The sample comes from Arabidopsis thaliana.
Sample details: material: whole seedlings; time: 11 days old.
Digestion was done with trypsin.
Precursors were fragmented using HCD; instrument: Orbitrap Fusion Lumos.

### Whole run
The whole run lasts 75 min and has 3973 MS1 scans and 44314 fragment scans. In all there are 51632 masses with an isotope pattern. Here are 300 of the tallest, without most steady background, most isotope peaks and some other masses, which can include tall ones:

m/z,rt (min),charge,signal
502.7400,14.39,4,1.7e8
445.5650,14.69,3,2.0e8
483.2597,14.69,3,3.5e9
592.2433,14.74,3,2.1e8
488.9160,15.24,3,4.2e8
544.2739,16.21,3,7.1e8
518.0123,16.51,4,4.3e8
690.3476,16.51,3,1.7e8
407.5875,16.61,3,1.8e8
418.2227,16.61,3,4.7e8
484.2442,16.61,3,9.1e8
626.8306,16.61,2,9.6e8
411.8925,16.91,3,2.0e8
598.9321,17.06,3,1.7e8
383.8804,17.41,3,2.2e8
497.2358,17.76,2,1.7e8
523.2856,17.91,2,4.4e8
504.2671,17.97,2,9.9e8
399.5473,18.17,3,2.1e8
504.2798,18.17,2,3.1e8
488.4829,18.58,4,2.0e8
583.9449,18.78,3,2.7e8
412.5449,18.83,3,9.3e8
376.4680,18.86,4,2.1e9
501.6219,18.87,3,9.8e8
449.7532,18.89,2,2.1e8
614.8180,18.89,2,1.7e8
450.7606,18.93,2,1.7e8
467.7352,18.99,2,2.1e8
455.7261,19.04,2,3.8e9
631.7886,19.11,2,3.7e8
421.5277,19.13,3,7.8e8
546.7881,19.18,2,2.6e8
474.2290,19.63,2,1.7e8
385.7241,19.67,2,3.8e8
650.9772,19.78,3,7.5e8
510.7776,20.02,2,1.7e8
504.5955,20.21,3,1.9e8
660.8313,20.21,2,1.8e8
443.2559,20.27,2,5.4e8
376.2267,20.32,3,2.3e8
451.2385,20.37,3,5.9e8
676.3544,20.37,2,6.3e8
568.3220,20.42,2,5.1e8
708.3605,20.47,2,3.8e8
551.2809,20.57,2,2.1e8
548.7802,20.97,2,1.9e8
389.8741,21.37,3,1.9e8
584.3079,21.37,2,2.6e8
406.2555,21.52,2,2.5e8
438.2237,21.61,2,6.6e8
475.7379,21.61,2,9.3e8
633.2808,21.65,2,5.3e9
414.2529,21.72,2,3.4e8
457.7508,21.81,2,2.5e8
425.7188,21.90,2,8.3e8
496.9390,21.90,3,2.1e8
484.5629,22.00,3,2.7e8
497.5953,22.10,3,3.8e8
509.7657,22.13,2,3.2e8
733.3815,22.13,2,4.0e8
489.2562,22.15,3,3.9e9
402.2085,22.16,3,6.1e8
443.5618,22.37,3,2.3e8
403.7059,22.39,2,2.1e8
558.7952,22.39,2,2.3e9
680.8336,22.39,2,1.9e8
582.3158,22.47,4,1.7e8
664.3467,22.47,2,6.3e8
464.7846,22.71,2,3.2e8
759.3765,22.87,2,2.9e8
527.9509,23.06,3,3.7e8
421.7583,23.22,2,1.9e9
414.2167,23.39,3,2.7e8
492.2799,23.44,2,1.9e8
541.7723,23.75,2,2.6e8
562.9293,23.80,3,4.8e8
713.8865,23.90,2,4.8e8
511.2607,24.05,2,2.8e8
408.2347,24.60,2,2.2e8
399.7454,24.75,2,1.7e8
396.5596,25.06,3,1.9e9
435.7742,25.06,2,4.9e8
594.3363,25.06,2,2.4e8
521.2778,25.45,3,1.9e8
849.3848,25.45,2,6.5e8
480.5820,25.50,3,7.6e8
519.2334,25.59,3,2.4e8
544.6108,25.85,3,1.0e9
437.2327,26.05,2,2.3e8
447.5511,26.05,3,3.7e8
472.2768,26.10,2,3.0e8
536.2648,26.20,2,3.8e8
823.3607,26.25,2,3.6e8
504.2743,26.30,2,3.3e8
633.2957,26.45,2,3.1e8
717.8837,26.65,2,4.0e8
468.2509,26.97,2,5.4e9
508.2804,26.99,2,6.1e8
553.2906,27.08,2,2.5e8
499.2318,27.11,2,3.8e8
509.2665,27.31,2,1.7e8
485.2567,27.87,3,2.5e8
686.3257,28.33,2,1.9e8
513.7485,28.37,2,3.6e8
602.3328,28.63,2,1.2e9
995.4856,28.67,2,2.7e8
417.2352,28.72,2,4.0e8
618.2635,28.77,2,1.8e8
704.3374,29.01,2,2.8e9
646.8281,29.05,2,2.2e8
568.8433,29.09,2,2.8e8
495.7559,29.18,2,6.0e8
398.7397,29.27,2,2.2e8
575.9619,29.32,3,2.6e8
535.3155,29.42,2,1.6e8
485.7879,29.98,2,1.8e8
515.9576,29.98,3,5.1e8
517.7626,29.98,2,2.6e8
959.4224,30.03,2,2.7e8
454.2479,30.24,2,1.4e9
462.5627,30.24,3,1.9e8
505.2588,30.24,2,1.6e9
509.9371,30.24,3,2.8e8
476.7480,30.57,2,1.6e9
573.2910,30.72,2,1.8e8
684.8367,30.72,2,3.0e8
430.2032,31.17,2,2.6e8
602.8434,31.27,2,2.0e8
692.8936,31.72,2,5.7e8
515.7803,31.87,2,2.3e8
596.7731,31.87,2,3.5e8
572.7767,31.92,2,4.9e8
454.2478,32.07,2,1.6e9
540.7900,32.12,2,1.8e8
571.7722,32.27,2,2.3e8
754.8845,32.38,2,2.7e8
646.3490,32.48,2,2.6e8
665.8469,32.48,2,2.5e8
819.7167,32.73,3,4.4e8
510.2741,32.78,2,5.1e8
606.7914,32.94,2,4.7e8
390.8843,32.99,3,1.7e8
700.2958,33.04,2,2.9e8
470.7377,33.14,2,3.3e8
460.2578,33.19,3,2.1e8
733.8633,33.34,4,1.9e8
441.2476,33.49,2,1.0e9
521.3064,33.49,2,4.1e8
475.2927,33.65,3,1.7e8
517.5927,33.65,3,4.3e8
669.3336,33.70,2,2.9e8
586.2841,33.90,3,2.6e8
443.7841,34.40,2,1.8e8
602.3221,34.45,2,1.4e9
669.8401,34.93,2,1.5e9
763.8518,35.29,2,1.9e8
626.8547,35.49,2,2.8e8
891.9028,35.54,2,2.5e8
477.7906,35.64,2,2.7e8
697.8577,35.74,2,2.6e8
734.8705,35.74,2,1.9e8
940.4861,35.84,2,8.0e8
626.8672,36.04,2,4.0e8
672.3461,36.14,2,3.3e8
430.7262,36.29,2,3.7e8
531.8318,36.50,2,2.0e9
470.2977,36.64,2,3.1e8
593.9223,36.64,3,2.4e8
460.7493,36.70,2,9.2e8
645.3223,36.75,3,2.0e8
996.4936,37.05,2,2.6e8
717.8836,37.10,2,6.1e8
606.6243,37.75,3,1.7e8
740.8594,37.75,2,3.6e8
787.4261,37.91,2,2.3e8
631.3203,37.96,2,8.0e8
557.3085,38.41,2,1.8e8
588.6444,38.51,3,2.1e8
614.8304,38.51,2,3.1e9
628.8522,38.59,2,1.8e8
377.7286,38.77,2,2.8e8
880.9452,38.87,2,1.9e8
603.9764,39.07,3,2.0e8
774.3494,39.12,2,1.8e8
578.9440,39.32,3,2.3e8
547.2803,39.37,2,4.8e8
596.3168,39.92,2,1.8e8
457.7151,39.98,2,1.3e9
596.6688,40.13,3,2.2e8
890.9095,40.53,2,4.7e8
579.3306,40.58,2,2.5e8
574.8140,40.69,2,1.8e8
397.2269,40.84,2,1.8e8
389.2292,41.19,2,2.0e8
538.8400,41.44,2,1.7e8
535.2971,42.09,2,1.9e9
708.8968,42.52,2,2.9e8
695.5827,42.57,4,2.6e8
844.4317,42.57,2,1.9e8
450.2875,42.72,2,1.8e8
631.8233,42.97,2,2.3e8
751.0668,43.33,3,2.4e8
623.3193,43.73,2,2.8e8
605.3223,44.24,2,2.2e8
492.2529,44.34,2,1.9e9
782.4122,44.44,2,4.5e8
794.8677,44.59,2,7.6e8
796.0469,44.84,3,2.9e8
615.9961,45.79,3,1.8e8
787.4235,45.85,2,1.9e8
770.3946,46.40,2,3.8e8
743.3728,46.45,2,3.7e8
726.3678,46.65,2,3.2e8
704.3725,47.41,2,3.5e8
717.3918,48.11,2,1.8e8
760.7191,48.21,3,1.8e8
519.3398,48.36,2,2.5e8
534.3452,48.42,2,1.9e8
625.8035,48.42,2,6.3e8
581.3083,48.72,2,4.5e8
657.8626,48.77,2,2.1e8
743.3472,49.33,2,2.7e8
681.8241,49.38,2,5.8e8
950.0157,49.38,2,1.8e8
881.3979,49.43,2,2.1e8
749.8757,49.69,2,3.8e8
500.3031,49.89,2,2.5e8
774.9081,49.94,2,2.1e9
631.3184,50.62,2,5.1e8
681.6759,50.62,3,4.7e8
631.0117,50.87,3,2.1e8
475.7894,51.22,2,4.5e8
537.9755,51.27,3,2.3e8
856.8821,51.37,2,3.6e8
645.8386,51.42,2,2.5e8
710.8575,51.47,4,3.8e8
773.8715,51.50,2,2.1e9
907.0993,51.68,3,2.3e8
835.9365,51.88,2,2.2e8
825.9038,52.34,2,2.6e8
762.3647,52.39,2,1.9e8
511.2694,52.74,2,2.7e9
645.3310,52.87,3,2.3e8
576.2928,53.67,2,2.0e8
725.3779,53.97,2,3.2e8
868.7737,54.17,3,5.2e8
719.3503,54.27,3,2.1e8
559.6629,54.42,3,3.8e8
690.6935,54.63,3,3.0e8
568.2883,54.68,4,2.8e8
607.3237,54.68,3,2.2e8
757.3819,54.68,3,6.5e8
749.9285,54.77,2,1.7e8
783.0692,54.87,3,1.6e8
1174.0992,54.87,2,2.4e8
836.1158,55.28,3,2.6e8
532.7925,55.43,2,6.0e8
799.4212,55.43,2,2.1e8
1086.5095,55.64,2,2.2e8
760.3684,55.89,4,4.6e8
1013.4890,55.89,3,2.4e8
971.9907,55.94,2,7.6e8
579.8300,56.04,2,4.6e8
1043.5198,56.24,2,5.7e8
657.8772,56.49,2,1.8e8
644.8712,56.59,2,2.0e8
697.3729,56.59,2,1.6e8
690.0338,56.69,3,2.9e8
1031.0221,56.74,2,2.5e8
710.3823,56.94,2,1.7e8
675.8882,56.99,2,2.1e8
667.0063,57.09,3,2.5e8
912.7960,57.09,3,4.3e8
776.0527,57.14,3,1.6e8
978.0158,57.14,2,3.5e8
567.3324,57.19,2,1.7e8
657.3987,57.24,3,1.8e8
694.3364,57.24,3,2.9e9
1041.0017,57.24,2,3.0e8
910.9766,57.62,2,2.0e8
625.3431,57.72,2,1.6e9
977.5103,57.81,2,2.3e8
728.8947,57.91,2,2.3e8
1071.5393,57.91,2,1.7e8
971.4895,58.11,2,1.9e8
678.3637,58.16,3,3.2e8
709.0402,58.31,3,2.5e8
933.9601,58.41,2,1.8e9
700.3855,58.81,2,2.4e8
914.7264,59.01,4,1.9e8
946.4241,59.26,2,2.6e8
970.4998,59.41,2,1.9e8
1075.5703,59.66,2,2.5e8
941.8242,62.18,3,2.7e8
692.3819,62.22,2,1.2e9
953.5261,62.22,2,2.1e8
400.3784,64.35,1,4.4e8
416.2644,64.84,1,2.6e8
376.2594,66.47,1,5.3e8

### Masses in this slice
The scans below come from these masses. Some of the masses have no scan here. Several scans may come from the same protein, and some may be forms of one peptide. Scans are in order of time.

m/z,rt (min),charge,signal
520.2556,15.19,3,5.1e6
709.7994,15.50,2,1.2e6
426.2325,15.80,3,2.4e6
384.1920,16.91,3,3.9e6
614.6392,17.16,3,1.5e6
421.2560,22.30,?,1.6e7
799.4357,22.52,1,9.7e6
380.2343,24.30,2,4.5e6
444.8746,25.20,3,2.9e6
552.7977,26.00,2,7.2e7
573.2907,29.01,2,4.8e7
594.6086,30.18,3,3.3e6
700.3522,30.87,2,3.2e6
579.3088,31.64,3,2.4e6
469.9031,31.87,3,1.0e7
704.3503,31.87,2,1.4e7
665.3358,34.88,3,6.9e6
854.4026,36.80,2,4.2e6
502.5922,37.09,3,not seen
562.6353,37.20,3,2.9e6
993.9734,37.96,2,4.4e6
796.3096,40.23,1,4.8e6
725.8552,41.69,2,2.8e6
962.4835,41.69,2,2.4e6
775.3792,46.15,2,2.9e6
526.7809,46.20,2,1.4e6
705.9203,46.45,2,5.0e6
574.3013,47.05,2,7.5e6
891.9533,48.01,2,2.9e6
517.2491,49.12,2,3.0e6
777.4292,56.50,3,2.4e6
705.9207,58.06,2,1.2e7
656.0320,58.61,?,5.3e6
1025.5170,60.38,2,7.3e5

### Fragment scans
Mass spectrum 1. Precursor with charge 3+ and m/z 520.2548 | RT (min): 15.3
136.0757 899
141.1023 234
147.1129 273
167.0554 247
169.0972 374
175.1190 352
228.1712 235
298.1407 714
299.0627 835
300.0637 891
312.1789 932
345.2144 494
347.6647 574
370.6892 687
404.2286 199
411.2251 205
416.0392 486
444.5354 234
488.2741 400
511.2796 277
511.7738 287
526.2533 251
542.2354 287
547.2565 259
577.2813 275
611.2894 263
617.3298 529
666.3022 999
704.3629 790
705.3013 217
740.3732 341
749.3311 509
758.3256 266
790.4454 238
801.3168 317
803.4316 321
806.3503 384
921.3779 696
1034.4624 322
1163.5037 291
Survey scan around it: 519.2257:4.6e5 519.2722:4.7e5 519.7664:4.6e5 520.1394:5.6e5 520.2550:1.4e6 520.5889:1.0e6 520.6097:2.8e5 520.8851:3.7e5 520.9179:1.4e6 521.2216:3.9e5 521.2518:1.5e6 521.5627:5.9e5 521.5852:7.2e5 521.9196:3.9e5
Hits: {"VKPAEIDTYDDHR": "99%"}
Source protein: 3-phosphoshikimate 1-carboxyvinyltransferase (AT9943_LOCUS3390, A0A7G2DZ66)
Annotated peaks: 136.08 Y immonium; 175.12 y1; 228.17 b2; 298.14 internal PAE; 312.18 y2; 411.23 internal PAEI; 444.54 y11+++; 526.25 internal PAEID; 542.24 y4; 666.30 y11++; 705.30 y5; 806.35 y6; 921.38 y7; 1034.46 y8; 1163.50 y9
Likely interfering peptide: FKDGYM[Oxidation]VSSGQPTK/3 at m/z 520.92, with 147.11 y1; 345.21 y3; 611.29 b5; 617.33 y6; 704.36 y7; 758.33 b6; 803.43 y8

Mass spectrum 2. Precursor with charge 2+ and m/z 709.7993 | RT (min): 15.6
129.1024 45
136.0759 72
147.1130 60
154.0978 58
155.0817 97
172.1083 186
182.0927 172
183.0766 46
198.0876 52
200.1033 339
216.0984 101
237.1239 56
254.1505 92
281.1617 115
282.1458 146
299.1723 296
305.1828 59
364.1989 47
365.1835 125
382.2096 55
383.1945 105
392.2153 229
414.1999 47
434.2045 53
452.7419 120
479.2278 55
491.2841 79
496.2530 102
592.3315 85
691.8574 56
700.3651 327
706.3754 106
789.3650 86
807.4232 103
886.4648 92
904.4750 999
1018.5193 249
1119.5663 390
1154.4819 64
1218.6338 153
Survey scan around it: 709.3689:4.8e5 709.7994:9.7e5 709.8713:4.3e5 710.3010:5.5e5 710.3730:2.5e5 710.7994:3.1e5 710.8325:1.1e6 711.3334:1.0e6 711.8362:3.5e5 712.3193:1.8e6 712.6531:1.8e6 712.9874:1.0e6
Hits: {"YTSYDGPC[Carbamidomethyl]QAEK": "90%"}
Source protein: Protein disulfide isomerase-like 1-6 (PDIL1-6, Q66GQ3)
Annotated peaks: 129.10 y1-H2O; 136.08 Y immonium; 147.11 y1; 237.12 a2; 789.37 y7; 1154.48 y10
Likely interfering peptide: QAVTNPTNTVSGTK/2 at m/z 709.37, with 200.10 b2; 299.17 b3; 305.18 y3; 392.22 y4; 491.28 y5; 592.33 y6; 706.38 y7; 807.42 y8; 904.48 y9; 1018.52 y10; 1119.57 y11; 1218.63 y12

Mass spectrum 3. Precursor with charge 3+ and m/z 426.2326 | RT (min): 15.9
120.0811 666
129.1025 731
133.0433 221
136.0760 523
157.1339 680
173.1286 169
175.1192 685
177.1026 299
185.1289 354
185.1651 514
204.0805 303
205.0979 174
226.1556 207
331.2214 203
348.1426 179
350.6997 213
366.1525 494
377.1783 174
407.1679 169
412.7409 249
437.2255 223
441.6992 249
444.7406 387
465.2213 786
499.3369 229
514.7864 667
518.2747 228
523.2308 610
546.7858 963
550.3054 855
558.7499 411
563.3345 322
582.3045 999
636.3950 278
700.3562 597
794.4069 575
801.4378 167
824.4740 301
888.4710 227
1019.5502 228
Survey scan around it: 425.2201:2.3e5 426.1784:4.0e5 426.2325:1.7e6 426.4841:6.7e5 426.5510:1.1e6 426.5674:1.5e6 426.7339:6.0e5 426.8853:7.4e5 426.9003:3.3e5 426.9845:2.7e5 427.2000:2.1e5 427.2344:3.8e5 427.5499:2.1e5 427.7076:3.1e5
Hits: {"IAGFSTHLM[Oxidation]KR": "99%"}
Source protein: Small ribosomal subunit protein eS17z (RPS17A, P49205) (or a close relative)
Annotated peaks: 120.08 F immonium; 157.13 a2; 175.12 y1; 185.13 b2; 350.70 y5++; 412.74 y7-CH4SO++; 444.74 y7++; 499.34 y4-CH4SO; 514.79 y9-CH4SO++; 518.27 y8++; 546.79 y9++; 550.31 y10-CH4SO++; 563.33 y4; 582.30 y10++; 636.40 y5-CH4SO; 801.44 y6; 824.47 y7-CH4SO; 888.47 y7

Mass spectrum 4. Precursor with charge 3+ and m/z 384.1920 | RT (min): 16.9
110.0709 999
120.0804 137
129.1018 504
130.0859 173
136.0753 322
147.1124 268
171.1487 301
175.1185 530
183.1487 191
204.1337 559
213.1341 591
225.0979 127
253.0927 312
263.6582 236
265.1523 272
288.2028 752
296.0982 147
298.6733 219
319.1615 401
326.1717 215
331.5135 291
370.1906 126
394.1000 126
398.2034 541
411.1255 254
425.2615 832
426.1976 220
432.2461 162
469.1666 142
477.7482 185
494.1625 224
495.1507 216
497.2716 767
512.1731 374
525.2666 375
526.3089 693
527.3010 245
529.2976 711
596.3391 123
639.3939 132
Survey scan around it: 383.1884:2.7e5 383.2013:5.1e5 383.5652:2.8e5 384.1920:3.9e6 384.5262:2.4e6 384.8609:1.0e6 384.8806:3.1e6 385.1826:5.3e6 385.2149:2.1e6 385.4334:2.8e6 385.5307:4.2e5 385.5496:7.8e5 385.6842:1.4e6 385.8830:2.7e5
Hits: {"[Carbamyl]-DHDTLTHLR": "80%"}
Source protein: Thylakoid lumenal 19 kDa protein, chloroplastic (At3g63540, P82658), if the peptide is right
Annotated peaks: 110.07 H immonium; 175.12 y1; 213.13 y3++; 225.10 internal HD-CO; 253.09 internal HD; 263.66 y4++; 288.20 y2; 296.10 b2; 331.51 y8+++; 411.13 b3; 425.26 y3; 494.16 b4-H2O; 512.17 b4; 526.31 y4; 639.39 y5

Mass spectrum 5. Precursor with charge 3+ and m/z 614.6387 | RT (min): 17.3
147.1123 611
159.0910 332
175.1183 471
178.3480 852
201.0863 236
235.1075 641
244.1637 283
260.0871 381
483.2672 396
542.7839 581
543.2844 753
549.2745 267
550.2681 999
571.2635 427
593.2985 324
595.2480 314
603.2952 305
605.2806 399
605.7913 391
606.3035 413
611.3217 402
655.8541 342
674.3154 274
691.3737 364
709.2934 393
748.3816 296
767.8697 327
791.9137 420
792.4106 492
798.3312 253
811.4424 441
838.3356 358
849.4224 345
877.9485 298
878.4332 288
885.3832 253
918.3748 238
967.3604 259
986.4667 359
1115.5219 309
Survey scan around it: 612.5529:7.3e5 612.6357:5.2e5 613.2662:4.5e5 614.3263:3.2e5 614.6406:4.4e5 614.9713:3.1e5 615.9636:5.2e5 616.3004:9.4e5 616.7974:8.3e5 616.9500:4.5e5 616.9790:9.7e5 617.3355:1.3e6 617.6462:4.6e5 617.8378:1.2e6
Hits: {"SGDSNAEKELSQLHQAK": "99%"}
Source protein: DnaJ protein P58IPK homolog (P58IPK, Q9LYW9)
Annotated peaks: 147.11 y1; 260.09 b3; 483.27 y4; 655.85 y11++; 691.37 y12++; 791.91 y14++; 792.41 y14++ 13C; 811.44 y7; 849.42 y15++; 918.37 b9

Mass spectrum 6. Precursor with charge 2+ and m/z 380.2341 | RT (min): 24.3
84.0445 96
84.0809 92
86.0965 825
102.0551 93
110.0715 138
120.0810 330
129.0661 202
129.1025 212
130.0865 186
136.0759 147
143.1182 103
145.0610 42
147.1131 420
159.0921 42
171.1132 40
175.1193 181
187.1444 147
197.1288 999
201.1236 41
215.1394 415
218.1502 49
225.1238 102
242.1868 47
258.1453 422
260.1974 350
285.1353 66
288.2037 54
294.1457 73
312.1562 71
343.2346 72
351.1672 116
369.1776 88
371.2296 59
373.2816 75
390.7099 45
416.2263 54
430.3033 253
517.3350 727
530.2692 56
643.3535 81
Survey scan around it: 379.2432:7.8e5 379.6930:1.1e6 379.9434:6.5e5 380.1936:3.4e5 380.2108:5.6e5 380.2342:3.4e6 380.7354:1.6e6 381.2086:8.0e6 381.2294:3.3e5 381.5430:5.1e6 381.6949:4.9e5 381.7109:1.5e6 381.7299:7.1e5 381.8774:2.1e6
Hits: {"EISGLIK": "99%"}
Source protein: 3-phosphoshikimate 1-carboxyvinyltransferase (AT9943_LOCUS3390, A0A7G2DZ66)
Annotated peaks: 84.04 E-H2O immonium; 84.08 K-NH3 immonium; 86.10 L/I immonium; 102.06 a1; 129.10 y1-H2O; 130.09 y1-NH3; 143.12 internal GL-CO; 145.06 internal SG; 147.11 y1; 171.11 internal GL; 201.12 internal IS; 215.14 a2; 225.12 b2-H2O; 242.19 y2-H2O; 258.15 internal ISG; 260.20 y2; 312.16 b3-H2O; 369.18 b4-H2O; 371.23 precursor-H2O++; 373.28 y3; 430.30 y4; 517.34 y5

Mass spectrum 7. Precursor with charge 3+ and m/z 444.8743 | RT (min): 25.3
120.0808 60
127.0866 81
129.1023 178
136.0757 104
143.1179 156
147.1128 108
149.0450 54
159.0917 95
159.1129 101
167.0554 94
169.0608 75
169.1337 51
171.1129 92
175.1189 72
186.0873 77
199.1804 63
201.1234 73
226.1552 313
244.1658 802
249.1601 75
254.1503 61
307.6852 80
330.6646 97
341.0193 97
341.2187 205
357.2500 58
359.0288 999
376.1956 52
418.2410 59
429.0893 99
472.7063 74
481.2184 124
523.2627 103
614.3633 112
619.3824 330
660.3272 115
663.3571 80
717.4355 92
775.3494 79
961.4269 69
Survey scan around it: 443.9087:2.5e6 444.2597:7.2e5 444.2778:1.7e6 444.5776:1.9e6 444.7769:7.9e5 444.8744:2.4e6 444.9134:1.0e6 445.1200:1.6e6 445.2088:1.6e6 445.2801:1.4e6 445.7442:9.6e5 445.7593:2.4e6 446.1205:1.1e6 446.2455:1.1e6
Hits: {"GQSVWDHFSNR": "99%"}
Source protein: Beta-glucosidase 26, peroxisomal (BGLU26, O64883)
Annotated peaks: 120.08 F immonium; 159.09 W immonium; 169.06 b2-NH3; 175.12 y1; 186.09 b2; 330.66 y5++; 376.20 y3; 472.71 y7-NH3++; 481.22 y7++; 523.26 y4; 660.33 y5; 775.35 y6; 961.43 y7

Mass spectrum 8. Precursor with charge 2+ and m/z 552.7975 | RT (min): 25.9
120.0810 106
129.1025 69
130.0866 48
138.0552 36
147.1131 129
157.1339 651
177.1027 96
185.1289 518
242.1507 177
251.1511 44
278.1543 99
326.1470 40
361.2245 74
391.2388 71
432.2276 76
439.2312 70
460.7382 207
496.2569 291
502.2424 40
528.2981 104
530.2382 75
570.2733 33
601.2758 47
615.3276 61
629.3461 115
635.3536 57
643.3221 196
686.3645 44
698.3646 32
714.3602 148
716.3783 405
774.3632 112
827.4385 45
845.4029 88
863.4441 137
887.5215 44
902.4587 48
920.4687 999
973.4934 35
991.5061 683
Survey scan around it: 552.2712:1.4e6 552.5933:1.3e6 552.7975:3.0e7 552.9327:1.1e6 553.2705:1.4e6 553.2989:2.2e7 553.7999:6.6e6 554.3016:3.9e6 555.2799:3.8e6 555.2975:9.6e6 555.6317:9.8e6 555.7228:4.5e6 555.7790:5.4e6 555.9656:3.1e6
Against scan 3, this peptide measures about 172.10 Da lighter. The peaks in common include that scan's b2. Moved by the same mass, divided by the ion's charge: scan 3's y4 to 391.24 (y3 here), y6 to 629.35 (y5 here), y7 to 716.38 (y6 here), y8++ to 432.23 (y7++ here), y9++ to 460.74 (y8++ here).
Hits: {"IAGFSTHLMK": "99%"}
Source protein: Small ribosomal subunit protein eS17z (RPS17A, P49205) (or a close relative)
Annotated peaks: 120.08 F immonium; 129.10 y1-H2O; 130.09 y1-NH3; 147.11 y1; 157.13 a2; 185.13 b2; 242.15 b3; 251.15 internal HL; 278.15 y2; 326.15 internal STH; 391.24 y3; 432.23 y7++; 439.23 internal STHL; 460.74 y8++; 496.26 y9++; 528.30 y4; 629.35 y5; 686.36 a7; 698.36 y6-H2O; 714.36 b7; 716.38 y6; 827.44 b8; 863.44 y7; 902.46 y8-H2O; 920.47 y8; 973.49 y9-H2O; 991.51 y9

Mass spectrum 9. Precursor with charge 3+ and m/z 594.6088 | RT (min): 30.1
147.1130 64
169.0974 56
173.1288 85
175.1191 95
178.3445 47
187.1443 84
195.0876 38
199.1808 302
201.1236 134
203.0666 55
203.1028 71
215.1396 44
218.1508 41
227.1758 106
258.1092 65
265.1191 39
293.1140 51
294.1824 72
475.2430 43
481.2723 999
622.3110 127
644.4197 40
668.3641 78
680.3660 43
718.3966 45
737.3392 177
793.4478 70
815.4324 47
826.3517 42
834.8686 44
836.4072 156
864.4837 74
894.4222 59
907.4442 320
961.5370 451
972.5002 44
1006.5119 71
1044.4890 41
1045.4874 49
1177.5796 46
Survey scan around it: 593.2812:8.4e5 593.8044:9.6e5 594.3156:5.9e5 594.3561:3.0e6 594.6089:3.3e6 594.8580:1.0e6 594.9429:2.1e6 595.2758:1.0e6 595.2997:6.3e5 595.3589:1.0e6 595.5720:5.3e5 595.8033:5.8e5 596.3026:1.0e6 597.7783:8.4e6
Hits: {"ISDSSDGNVAVDFYHR": "99%"}
Source protein: Beta-glucosidase 26, peroxisomal (BGLU26, O64883)
Annotated peaks: 173.13 a2; 175.12 y1; 201.12 b2; 475.24 y3; 622.31 y4; 737.34 y5; 826.35 y15-NH3++; 834.87 y15++; 836.41 y6; 907.44 y7; 1006.51 y8; 1045.49 b11; 1177.58 y10
Likely interfering peptide: IIPALKEEFK/2 at m/z 594.36, with 147.11 y1; 227.18 b2; 294.18 y2; 680.37 y5; 793.45 y6; 864.48 y7; 961.54 y8

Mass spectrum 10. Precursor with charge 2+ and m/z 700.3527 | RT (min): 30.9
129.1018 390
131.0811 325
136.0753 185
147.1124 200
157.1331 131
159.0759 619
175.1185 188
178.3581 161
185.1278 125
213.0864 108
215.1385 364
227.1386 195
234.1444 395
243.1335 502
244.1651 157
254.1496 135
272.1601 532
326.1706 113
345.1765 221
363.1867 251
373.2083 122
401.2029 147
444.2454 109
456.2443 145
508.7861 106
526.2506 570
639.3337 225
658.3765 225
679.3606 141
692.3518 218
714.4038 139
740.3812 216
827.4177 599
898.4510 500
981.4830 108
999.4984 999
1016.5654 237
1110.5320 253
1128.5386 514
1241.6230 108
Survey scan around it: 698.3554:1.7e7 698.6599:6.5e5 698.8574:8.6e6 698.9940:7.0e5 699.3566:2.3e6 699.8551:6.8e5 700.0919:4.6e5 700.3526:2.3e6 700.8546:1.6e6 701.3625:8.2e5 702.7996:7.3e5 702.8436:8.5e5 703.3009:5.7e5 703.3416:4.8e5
Hits: {"SALETASTLYESK": "99%"}
Source protein: DnaJ protein P58IPK homolog (P58IPK, Q9LYW9)
Annotated peaks: 129.10 y1-H2O; 131.08 a2; 136.08 Y immonium; 147.11 y1; 157.13 internal AL-CO; 159.08 b2; 185.13 internal AL; 215.14 internal TL; 234.14 y2; 243.13 internal LE; 244.17 a3; 254.15 b3-H2O; 272.16 b3; 345.18 y3-H2O; 363.19 y3; 373.21 a4; 401.20 b4; 526.25 y4; 639.33 y5; 740.38 y6; 827.42 y7; 898.45 y8; 981.48 y9-H2O; 999.50 y9; 1110.53 y10-H2O; 1128.54 y10; 1241.62 y11

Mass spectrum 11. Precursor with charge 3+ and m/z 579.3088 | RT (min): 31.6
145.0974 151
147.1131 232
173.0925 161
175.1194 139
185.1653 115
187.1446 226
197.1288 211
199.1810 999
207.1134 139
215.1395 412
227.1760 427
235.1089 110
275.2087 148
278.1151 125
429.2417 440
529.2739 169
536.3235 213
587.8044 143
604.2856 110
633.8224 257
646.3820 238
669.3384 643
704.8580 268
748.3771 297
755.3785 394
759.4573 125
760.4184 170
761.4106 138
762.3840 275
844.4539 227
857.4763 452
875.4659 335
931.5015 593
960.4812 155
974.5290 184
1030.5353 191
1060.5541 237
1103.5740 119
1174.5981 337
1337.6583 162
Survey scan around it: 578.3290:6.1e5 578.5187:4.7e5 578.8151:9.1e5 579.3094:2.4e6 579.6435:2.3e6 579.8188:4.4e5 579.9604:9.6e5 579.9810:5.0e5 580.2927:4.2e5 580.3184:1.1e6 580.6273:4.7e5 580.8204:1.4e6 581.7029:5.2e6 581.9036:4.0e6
Hits: {"LLTAYNEGDIEEIKK": "99%"}
Source protein: Gamma-soluble NSF attachment protein (GSNAP, Q9SPE5)
Annotated peaks: 145.10 internal TA-CO; 147.11 y1; 173.09 internal TA; 187.14 internal LT-CO; 197.13 internal LT-H2O; 199.18 a2; 207.11 internal AY-CO; 215.14 internal LT; 227.18 b2; 235.11 internal AY; 275.21 y2; 278.12 internal YN; 429.24 y7-NH3++; 587.80 y10++; 646.38 y5; 669.34 y11++; 704.86 y12++; 755.38 y13++; 759.46 y6; 857.48 y7-NH3; 931.50 y8; 1060.55 y9; 1174.60 y10; 1337.66 y11

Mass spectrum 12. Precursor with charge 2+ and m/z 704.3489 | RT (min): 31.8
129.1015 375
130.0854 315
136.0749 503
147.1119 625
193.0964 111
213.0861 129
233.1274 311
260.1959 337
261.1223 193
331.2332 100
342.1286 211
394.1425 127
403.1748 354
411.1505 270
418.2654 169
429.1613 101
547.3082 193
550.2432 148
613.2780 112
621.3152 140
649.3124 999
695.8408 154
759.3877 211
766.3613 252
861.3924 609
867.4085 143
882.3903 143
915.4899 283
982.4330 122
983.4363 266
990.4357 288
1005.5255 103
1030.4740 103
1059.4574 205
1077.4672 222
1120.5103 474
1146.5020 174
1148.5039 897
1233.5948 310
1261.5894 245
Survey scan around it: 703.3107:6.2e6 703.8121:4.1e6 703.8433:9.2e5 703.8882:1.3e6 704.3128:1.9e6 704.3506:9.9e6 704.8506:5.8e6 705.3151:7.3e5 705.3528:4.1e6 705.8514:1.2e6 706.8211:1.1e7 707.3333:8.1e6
Hits: {"RMDFVPDESAIK": "99%"}
Source protein: Small ribosomal subunit protein eS17z (RPS17A, P49205) (or a close relative)
Annotated peaks: 129.10 y1-H2O; 130.09 y1-NH3; 147.11 y1; 213.09 internal PD; 260.20 y2; 331.23 y3; 342.13 internal PDE; 394.14 internal MDF; 403.17 b3; 418.27 y4; 429.16 internal PDES; 547.31 y5; 550.24 b4; 613.28 internal PDESAI; 621.32 a5; 649.31 b5; 695.84 precursor-NH3++; 759.39 y7; 861.39 b7; 990.44 b8; 1005.53 y9; 1059.46 b9-H2O; 1077.47 b9; 1120.51 a10; 1148.50 b10; 1233.59 a11; 1261.59 b11

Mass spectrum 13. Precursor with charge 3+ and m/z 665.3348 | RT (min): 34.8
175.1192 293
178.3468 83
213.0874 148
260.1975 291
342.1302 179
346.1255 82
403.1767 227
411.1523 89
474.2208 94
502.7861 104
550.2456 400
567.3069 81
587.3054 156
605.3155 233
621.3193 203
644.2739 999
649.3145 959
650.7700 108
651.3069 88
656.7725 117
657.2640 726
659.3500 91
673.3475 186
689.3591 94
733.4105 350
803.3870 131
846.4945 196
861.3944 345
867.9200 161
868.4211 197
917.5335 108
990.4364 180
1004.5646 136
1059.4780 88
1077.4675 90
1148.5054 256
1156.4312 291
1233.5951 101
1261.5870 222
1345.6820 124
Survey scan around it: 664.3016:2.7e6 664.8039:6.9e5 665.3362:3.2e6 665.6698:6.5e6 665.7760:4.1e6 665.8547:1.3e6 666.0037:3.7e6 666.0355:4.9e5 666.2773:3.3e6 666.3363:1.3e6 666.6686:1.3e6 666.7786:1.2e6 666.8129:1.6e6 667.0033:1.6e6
Against scan 12, this peptide measures about 586.30 Da heavier. Recurring here: scan 12's b4, b5, b7, b8, b9, b10, b11 and y2. Moved by the same mass: scan 12's y1 to 733.41 (y6 here), y3 to 917.53 (y8 here), y4 to 1004.56 (y9 here), y7 to 1345.68 (y12 here).
Hits: {"RMDFVPDESAIKTDEIK": "99%"}
Source protein: Small ribosomal subunit protein eS17z (RPS17A, P49205) (or a close relative)
Annotated peaks: 213.09 internal PD; 260.20 y2; 342.13 internal PDE; 346.13 internal TDE; 403.18 b3; 474.22 internal KTDE; 502.79 y9++; 550.25 b4; 567.31 y10++; 587.31 y5-H2O; 605.32 y5; 621.32 a5; 649.31 b5; 673.35 y12++; 733.41 y6; 803.39 b14++; 846.49 y7; 861.39 b7; 917.53 y8; 990.44 b8; 1004.56 y9; 1077.47 b9; 1148.51 b10; 1233.60 a11; 1261.59 b11; 1345.68 y12

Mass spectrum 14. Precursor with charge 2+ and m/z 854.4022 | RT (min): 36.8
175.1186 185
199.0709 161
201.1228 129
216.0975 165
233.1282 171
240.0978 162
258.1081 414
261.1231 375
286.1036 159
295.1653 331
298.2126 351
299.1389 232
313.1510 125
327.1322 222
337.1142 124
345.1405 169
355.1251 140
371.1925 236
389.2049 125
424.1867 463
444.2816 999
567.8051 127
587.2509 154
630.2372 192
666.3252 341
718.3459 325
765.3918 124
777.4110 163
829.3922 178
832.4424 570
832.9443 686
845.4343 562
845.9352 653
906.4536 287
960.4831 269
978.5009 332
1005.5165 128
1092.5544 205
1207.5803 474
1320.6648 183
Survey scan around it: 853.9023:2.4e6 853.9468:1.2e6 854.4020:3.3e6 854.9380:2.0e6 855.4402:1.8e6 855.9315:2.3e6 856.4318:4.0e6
Hits: {"TDQGVDWMKTNIDGK": "55%"}
Source protein: Beta-glucosidase 26, peroxisomal (BGLU26, O64883), if the peptide is right
Annotated peaks: 199.07 b2-H2O; 327.13 b3-H2O; 345.14 b3; 906.45 y8; 1092.55 y9; 1207.58 y10

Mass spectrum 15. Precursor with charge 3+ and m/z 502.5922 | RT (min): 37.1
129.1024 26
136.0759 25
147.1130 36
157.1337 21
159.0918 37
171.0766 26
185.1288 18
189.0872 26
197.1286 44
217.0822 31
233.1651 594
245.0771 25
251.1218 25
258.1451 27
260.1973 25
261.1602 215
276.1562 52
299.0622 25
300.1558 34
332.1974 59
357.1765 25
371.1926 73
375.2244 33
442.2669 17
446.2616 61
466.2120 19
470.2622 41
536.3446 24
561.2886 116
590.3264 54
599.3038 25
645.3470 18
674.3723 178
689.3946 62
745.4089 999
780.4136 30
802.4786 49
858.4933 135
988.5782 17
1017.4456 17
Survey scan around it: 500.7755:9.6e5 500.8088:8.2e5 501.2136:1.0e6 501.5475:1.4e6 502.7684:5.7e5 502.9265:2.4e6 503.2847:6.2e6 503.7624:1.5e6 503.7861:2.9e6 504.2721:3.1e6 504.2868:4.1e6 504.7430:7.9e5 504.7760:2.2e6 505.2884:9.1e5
Hits: {"TDWDSVIVSEAKR": "90%"}
Source protein: Light-harvesting complex-like protein 3 isotype 2, chloroplastic (LIL3.2, Q6NKS4)
Annotated peaks: 159.09 W immonium; 189.09 a2; 217.08 b2; 590.33 y5; 645.35 y11++; 689.39 y6; 802.48 y7; 988.58 y9
Likely interfering peptide: FLAIDAVEK/2 at m/z 503.28, with 147.11 y1; 261.16 b2; 276.16 y2; 332.20 b3; 375.22 y3; 446.26 y4; 561.29 y5; 674.37 y6; 745.41 y7; 858.49 y8

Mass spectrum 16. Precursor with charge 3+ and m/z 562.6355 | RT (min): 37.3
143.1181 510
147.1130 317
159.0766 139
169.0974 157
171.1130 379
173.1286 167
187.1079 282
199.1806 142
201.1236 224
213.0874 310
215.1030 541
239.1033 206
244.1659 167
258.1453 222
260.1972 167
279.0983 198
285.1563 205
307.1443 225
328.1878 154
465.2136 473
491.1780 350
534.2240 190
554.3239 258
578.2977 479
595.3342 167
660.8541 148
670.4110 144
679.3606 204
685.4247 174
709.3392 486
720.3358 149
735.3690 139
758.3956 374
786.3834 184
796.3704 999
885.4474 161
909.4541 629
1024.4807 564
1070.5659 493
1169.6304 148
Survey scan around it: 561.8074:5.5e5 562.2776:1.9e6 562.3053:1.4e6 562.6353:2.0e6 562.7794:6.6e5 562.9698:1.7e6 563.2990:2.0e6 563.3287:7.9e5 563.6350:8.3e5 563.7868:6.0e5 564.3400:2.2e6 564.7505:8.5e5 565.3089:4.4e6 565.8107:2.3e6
Hits: {"VASASTVSNLDHMIIK": "90%"}
Source protein: Gamma-soluble NSF attachment protein (GSNAP, Q9SPE5)
Annotated peaks: 143.12 a2; 147.11 y1; 171.11 b2; 258.15 b3; 260.20 y2; 679.36 y12++; 758.40 y14++; 1070.57 y9; 1169.63 y10
Likely interfering peptide: VDLSMLGTC[Carbamidomethyl]K/2 at m/z 562.28, with 215.10 b2; 307.14 y2; 328.19 b3; 465.21 y4; 578.30 y5; 709.34 y6; 796.37 y7; 909.45 y8; 1024.48 y9

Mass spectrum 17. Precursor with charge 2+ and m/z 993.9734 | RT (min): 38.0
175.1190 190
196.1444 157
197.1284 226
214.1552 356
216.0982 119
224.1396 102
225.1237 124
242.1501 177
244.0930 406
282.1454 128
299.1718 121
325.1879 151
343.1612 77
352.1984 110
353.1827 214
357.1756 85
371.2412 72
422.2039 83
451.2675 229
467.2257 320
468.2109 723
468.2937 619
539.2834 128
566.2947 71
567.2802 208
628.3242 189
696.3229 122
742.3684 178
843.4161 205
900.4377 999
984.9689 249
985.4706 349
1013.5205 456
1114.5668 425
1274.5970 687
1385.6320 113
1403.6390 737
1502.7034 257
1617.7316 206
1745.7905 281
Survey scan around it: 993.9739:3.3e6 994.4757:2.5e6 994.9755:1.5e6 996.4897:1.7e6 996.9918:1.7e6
Hits: {"QLGADVEC[Carbamidomethyl]TLGTNC[Carbamidomethyl]PPVR": "99%"}
Source protein: 3-phosphoshikimate 1-carboxyvinyltransferase (AT9943_LOCUS3390, A0A7G2DZ66)
Annotated peaks: 175.12 y1; 197.13 internal PV; 214.16 a2; 216.10 internal TN; 224.14 b2-H2O; 225.12 b2-NH3; 242.15 b2; 244.09 internal GAD; 282.15 b3-NH3; 299.17 b3; 343.16 internal GADV; 352.20 b4-H2O; 353.18 b4-NH3; 357.18 internal LGAD; 371.24 y3; 451.27 y4-NH3; 467.23 b5-H2O; 468.21 b5-NH3; 468.29 y4; 566.29 b6-H2O; 567.28 b6-NH3; 628.32 y5; 696.32 b7-NH3; 742.37 y6; 843.42 y7; 900.44 y8; 984.97 precursor-H2O++; 985.47 precursor-H2O++ 13C; 1013.52 y9; 1114.57 y10; 1274.60 y11; 1385.63 y12-H2O; 1403.64 y12; 1502.70 y13; 1617.73 y14; 1745.79 y16

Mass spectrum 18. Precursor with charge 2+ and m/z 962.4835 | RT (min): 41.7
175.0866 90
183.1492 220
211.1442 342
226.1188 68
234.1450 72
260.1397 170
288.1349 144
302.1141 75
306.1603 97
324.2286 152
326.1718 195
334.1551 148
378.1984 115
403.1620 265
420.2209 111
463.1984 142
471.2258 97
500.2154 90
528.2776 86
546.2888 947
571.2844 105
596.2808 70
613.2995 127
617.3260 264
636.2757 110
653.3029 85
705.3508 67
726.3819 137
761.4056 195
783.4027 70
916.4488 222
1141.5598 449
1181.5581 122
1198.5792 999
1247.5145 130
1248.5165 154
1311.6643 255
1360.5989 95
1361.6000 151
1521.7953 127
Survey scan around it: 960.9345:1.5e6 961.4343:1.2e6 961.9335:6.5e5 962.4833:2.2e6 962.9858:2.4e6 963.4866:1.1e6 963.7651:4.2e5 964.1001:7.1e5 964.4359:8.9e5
Hits: {"TWDPLLGPQGNQAPAGSSK": "99%"}
Source protein: Tetraspanin-18 (TOM2AH2, Q93XY5)
Annotated peaks: 183.15 internal PL-CO; 211.14 internal PL; 226.12 internal PQ; 234.15 y2; 260.14 a2; 288.13 b2; 302.11 internal WD; 324.23 internal PLL; 326.17 internal DPL; 378.20 y4; 403.16 b3; 500.22 b4; 528.28 y6-H2O; 546.29 y6; 571.28 y12++; 596.28 internal PQGNQA; 613.30 b5; 617.33 y7; 726.38 b6; 761.41 y16++; 783.40 b7; 916.45 y10; 1141.56 y12; 1181.56 y13-NH3; 1198.58 y13; 1311.66 y14; 1521.80 y16

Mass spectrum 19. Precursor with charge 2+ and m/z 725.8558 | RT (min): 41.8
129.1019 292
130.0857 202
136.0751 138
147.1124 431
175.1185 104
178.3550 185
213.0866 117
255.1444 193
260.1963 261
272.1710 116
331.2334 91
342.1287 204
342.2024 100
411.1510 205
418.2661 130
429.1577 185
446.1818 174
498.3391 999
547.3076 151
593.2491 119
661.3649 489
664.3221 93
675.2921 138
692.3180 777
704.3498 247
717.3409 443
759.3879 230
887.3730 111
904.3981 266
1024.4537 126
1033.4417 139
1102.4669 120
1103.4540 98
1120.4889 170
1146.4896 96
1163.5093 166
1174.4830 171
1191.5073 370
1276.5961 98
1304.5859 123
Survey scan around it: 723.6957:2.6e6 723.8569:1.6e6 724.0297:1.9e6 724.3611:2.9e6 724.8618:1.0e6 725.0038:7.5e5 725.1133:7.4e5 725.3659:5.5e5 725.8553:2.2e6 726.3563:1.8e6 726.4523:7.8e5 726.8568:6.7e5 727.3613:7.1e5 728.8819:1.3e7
Compared with scan 12, the neutral mass is about 43.01 Da heavier. Shared peaks include that scan's y1, y2, y3, y4, y5 and y7. Shifted by that mass: scan 12's b3 to 446.18, b4 to 593.25, b5 to 692.32, b7 to 904.40, b8 to 1033.44.
Hits: {"[Carbamyl]-RMDFVPDESAIK": "70%"}
Source protein: Small ribosomal subunit protein eS17z (RPS17A, P49205) (or a close relative), if the peptide is right
Annotated peaks: 129.10 y1-H2O; 130.09 y1-NH3; 147.11 y1; 213.09 internal PD; 260.20 y2; 331.23 y3; 342.13 internal PDE; 418.27 y4; 429.16 b3-NH3; 446.18 b3; 547.31 y5; 593.25 b4; 664.32 a5; 675.29 b5-NH3; 692.32 b5; 717.34 precursor-NH3++; 759.39 y7; 887.37 b7-NH3; 904.40 b7; 1033.44 b8; 1102.47 b9-H2O; 1103.45 b9-NH3; 1163.51 a10; 1174.48 b10-NH3; 1191.51 b10; 1276.60 a11; 1304.59 b11

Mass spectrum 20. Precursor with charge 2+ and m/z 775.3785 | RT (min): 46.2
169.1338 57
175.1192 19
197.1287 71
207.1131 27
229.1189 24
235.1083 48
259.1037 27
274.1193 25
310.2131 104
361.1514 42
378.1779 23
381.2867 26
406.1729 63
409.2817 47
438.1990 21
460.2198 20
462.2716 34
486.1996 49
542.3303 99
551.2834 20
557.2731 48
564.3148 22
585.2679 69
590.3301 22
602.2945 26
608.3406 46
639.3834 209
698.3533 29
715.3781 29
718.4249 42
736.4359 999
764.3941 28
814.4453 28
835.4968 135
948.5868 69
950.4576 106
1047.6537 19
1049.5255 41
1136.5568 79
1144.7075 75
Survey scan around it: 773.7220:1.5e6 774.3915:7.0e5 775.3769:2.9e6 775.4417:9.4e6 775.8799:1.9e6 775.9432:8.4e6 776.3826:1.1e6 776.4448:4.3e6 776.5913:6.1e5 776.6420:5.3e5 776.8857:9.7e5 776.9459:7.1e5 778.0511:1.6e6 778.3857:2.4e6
Hits: {"LDGQSVDAAELFER": "90%"}
Source protein: DnaJ protein P58IPK homolog (P58IPK, Q9LYW9)
Annotated peaks: 175.12 y1; 229.12 b2; 564.31 y4; 764.39 y6; 950.46 y8; 1049.53 y9; 1136.56 y10

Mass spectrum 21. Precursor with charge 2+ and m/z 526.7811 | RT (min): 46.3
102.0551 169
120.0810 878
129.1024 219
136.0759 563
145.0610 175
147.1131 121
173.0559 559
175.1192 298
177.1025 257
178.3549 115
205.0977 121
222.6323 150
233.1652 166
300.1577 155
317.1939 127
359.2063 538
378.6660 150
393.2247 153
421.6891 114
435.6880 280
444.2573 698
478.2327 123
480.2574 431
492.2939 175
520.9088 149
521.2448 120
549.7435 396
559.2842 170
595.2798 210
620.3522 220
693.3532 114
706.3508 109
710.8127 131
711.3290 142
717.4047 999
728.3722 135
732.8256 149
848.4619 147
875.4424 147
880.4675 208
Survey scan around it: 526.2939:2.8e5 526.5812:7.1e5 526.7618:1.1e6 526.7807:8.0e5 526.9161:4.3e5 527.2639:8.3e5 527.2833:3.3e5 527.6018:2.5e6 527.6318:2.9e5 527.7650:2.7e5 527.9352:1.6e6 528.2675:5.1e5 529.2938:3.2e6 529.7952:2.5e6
Hits: {"GFENLVFAR": "98%"}
Source protein: Protein disulfide isomerase-like 1-6 (PDIL1-6, Q66GQ3) (or a close relative)
Annotated peaks: 102.06 E immonium; 120.08 F immonium; 175.12 y1; 177.10 a2; 205.10 b2; 393.22 y3; 492.29 y4; 848.46 y7

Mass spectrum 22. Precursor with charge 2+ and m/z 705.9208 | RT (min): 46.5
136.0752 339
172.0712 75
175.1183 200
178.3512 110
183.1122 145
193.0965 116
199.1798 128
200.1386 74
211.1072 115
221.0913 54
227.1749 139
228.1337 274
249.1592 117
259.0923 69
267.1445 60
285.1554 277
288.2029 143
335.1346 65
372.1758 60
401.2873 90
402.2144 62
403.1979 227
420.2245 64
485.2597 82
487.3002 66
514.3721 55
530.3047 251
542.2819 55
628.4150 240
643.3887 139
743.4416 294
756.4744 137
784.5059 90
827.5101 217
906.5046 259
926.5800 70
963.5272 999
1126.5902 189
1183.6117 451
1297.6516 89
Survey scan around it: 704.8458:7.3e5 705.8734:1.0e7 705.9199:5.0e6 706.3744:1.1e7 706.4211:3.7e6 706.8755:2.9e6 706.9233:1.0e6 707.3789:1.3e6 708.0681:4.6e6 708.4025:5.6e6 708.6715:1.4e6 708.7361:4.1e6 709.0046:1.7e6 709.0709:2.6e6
Hits: {"ILEEVAIIPSK[Carbamyl]R": "85%"}
Source protein: Small ribosomal subunit protein eS17z (RPS17A, P49205) (or a close relative)
Annotated peaks: 175.12 y1; 199.18 a2; 227.17 b2; 372.18 internal LEE; 485.26 b4; 530.30 y4; 643.39 y5; 756.47 y6; 827.51 y7; 926.58 y8

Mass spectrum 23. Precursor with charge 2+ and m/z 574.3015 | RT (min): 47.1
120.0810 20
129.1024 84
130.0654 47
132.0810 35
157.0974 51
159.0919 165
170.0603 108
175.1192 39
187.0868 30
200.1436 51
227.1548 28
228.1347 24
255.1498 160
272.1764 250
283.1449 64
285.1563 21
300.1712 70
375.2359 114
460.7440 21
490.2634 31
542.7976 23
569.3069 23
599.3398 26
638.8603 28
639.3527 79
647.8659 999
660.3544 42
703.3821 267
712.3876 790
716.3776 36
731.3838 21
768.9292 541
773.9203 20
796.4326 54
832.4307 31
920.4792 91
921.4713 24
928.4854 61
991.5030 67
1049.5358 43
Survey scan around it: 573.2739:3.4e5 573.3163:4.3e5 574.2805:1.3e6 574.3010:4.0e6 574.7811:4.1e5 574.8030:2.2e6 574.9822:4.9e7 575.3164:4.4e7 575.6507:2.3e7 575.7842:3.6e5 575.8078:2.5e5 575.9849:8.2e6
Hits: {"[Carbamyl]-IAGFSTHLMK": "40%"}
Source protein: Small ribosomal subunit protein eS17z (RPS17A, P49205) (or a close relative), if the peptide is right
Annotated peaks: 120.08 F immonium; 129.10 a1; 157.10 b1; 228.13 b2; 285.16 b3; 716.38 y6; 991.50 y9

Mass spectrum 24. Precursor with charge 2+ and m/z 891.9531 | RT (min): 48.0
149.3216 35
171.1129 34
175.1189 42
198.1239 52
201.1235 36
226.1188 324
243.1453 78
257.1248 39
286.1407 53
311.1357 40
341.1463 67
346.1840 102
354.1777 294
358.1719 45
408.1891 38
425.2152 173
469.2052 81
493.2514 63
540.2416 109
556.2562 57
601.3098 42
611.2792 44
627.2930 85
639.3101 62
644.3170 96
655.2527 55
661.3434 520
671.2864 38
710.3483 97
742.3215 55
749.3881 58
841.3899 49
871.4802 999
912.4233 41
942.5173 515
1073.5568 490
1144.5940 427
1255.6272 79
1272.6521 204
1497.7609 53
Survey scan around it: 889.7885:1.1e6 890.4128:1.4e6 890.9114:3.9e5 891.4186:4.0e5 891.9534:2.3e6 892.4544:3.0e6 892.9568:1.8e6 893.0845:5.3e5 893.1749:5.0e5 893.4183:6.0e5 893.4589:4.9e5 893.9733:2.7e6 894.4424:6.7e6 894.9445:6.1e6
Hits: {"AVDPQQAMAPIPAFGGGR": "99%"}
Source protein: Small ribosomal subunit protein eS17z (RPS17A, P49205)
Annotated peaks: 171.11 b2; 175.12 y1; 198.12 internal PQ-CO; 226.12 internal PQ; 257.12 internal QQ; 286.14 b3; 341.15 internal DPQ; 346.18 y4; 354.18 internal PQQ; 425.22 internal PQQA; 469.21 internal DPQQ; 493.25 y5; 556.26 internal PQQAM; 627.29 internal PQQAMA; 639.31 b6; 644.32 y7-NH3; 661.34 y7; 710.35 b7; 749.39 y15++; 841.39 b8; 871.48 y9; 912.42 b9; 942.52 y10; 1073.56 y11; 1144.59 y12; 1255.63 y13-NH3; 1272.65 y13; 1497.76 y15

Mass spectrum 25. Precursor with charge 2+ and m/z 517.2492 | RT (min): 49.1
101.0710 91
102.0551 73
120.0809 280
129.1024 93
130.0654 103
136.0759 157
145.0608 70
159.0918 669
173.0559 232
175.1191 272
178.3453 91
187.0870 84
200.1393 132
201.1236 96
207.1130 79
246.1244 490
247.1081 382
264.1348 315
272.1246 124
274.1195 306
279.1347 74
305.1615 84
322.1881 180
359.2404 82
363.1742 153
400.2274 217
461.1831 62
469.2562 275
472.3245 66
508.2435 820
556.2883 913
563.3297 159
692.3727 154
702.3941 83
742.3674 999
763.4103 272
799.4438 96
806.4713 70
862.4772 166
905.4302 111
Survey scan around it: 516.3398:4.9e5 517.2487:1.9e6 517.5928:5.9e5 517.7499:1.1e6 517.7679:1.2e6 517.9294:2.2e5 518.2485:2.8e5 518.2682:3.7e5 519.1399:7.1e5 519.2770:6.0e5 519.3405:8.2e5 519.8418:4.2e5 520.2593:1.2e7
Hits: {"QYWSFFR": "99%"}
Source protein: 24-methylenesterol C-methyltransferase 2 (SMT2, Q39227) (or a close relative)
Annotated peaks: 101.07 a1; 120.08 F immonium; 136.08 Y immonium; 159.09 W immonium; 175.12 y1; 264.13 a2; 274.12 b2-H2O; 305.16 y2-NH3; 322.19 y2; 363.17 y5-NH3++; 461.18 b3-NH3; 469.26 y3; 508.24 precursor-H2O++; 556.29 y4; 742.37 y5; 905.43 y6

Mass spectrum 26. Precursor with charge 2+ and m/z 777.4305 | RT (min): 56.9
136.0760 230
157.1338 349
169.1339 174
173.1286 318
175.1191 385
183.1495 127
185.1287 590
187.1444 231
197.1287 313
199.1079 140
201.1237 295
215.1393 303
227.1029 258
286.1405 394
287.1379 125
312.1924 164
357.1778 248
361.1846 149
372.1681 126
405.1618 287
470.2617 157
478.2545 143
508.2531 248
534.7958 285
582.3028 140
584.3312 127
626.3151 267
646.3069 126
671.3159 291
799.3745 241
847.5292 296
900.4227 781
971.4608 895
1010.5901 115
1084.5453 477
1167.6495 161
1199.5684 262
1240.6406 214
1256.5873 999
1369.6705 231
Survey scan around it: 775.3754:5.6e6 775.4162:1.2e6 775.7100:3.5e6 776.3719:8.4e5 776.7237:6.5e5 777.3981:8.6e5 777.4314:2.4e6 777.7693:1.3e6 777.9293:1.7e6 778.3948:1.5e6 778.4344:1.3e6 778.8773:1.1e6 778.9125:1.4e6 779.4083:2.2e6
Hits: {"LTVDDYPTILLYK": "90%"}
Source protein: Protein disulfide isomerase-like 1-6 (PDIL1-6, Q66GQ3)
Annotated peaks: 136.08 Y immonium; 187.14 a2; 197.13 b2-H2O; 215.14 b2; 847.53 y7; 1010.59 y8; 1240.64 y10
Likely interfering peptide: LAIGDLATQYFADR/2 at m/z 777.40, with 175.12 y1; 185.13 b2; 361.18 y3; 470.26 b5; 508.25 y4; 671.32 y5; 799.37 y6; 900.42 y7; 971.46 y8; 1084.55 y9; 1199.57 y10; 1256.59 y11; 1369.67 y12

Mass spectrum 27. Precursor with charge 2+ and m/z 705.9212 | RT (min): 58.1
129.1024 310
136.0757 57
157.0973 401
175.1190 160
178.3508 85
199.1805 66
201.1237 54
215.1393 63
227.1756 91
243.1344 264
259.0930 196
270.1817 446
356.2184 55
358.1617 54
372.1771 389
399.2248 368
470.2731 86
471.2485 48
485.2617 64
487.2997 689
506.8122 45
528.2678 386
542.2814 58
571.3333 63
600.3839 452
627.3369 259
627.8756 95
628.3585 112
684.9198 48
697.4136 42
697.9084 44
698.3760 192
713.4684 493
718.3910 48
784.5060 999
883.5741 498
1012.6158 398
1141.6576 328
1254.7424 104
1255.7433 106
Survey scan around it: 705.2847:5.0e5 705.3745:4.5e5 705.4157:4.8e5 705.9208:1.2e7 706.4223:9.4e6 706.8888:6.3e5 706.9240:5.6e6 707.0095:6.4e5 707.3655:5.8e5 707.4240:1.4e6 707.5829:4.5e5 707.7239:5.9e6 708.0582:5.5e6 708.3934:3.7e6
Hits: {"[Carbamyl]-ILEEVAIIPSKR": "90%"}
Source protein: Small ribosomal subunit protein eS17z (RPS17A, P49205) (or a close relative)
Annotated peaks: 129.10 a1; 157.10 b1; 175.12 y1; 199.18 internal II-CO; 215.14 internal LE-CO; 227.18 internal II; 243.13 internal LE; 259.09 internal EE; 270.18 b2; 358.16 internal EEV; 372.18 internal LEE; 399.22 b3; 470.27 y4-NH3; 471.25 internal LEEV; 487.30 y4; 506.81 y9++; 528.27 b4; 571.33 y10++; 600.38 y5; 627.34 b5; 627.88 y11++; 697.41 precursor-NH3++; 698.38 b6; 713.47 y6; 784.51 y7; 883.57 y8; 1012.62 y9; 1141.66 y10; 1254.74 y11; 1255.74 y11 13C

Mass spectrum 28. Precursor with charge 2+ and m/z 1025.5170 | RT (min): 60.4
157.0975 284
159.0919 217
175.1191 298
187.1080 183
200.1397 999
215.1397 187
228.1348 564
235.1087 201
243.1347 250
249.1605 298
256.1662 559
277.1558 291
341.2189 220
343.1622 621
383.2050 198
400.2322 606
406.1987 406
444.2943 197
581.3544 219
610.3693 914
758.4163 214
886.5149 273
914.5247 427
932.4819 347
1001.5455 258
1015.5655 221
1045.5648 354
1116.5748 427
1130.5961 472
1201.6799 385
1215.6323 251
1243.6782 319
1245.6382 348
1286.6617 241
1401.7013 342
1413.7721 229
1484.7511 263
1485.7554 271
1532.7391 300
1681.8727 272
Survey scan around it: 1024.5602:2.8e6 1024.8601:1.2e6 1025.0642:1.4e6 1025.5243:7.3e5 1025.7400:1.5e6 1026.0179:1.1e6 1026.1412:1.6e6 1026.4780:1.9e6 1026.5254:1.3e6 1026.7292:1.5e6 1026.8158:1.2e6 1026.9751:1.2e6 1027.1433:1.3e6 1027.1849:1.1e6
Hits: {"YAIEC[Carbamidomethyl]GIIDQWLLAQTR": "75%"}
Source protein: Fructokinase-like 2, chloroplastic (FLN2, F4I0K2), if the peptide is right
Annotated peaks: 159.09 W immonium; 175.12 y1; 235.11 b2; 1015.57 y8; 1130.60 y9; 1243.68 y10; 1413.77 y12

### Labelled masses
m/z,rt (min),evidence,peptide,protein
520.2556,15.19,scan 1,VKPAEIDTYDDHR,3-phosphoshikimate 1-carboxyvinyltransferase (A0A7G2DZ66)
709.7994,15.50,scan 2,YTSYDGPC[Carbamidomethyl]QAEK,PDIL1-6
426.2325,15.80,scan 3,IAGFSTHLM[Oxidation]KR,RPS17A (or a close relative)
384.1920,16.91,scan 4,[Carbamyl]-DHDTLTHLR (uncertain),"At3g63540, if the peptide is right"
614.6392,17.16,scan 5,SGDSNAEKELSQLHQAK,P58IPK
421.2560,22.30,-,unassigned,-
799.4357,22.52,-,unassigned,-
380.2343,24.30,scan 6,EISGLIK,3-phosphoshikimate 1-carboxyvinyltransferase (A0A7G2DZ66)
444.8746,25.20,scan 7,GQSVWDHFSNR,BGLU26
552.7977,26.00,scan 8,IAGFSTHLMK,RPS17A (or a close relative)
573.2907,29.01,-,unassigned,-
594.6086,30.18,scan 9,ISDSSDGNVAVDFYHR,BGLU26
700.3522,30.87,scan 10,SALETASTLYESK,P58IPK
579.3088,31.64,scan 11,LLTAYNEGDIEEIKK,GSNAP
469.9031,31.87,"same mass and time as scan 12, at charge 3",RMDFVPDESAIK,RPS17A (or a close relative)
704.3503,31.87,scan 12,RMDFVPDESAIK,RPS17A (or a close relative)
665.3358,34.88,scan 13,RMDFVPDESAIKTDEIK,RPS17A (or a close relative)
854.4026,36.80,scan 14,TDQGVDWMKTNIDGK (uncertain),"BGLU26, if the peptide is right"
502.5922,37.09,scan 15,TDWDSVIVSEAKR,LIL3.2
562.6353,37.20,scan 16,VASASTVSNLDHMIIK,GSNAP
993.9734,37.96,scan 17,QLGADVEC[Carbamidomethyl]TLGTNC[Carbamidomethyl]PPVR,3-phosphoshikimate 1-carboxyvinyltransferase (A0A7G2DZ66)
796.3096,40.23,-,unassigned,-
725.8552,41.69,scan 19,[Carbamyl]-RMDFVPDESAIK (uncertain),"RPS17A (or a close relative), if the peptide is right"
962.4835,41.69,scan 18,TWDPLLGPQGNQAPAGSSK,TOM2AH2
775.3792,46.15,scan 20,LDGQSVDAAELFER,P58IPK
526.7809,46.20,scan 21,GFENLVFAR,PDIL1-6 (or a close relative)
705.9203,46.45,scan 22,ILEEVAIIPSK[Carbamyl]R,RPS17A (or a close relative)
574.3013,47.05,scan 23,[Carbamyl]-IAGFSTHLMK (only a guess),"RPS17A (or a close relative), if the peptide is right"
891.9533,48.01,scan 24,AVDPQQAMAPIPAFGGGR,RPS17A
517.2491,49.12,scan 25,QYWSFFR,SMT2 (or a close relative)
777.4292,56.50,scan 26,LTVDDYPTILLYK,PDIL1-6
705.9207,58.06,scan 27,[Carbamyl]-ILEEVAIIPSKR,RPS17A (or a close relative)
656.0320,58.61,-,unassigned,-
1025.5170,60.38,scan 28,YAIEC[Carbamidomethyl]GIIDQWLLAQTR (uncertain),"FLN2, if the peptide is right"

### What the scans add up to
- Scans 1, 6 and 17: 3 peptides of 3-phosphoshikimate 1-carboxyvinyltransferase (AT9943_LOCUS3390, A0A7G2DZ66). These scans cover residues 89-95, 222-239 and 472-484 of its 524 residues.
- Scans 2, 21 and 26: 3 peptides of Protein disulfide isomerase-like 1-6 (PDIL1-6, Q66GQ3). These scans cover residues 266-277, 465-473 and 484-496 of its 534 residues. 1 of the peptides could also come from a close relative.
- Scans 3, 8, 12, 13, 22, 24 and 27: 6 peptides of Small ribosomal subunit protein eS17z (RPS17A, P49205). These scans cover residues 34-45, 50-60, 81-97 and 119-136 of its 141 residues. 5 of the peptides could also come from a close relative. Scans 19 and 23 may belong here too.
- Scans 5, 10 and 20: 3 peptides of DnaJ protein P58IPK homolog (P58IPK, Q9LYW9). These scans cover residues 43-56 and 115-144 of its 482 residues.
- Scans 7 and 9: 2 peptides of Beta-glucosidase 26, peroxisomal (BGLU26, O64883). These scans cover residues 44-54 and 59-74 of its 560 residues. Scan 14 may belong here too.
- Scans 11 and 16: 2 peptides of Gamma-soluble NSF attachment protein (GSNAP, Q9SPE5). These scans cover residues 234-264 of its 291 residues.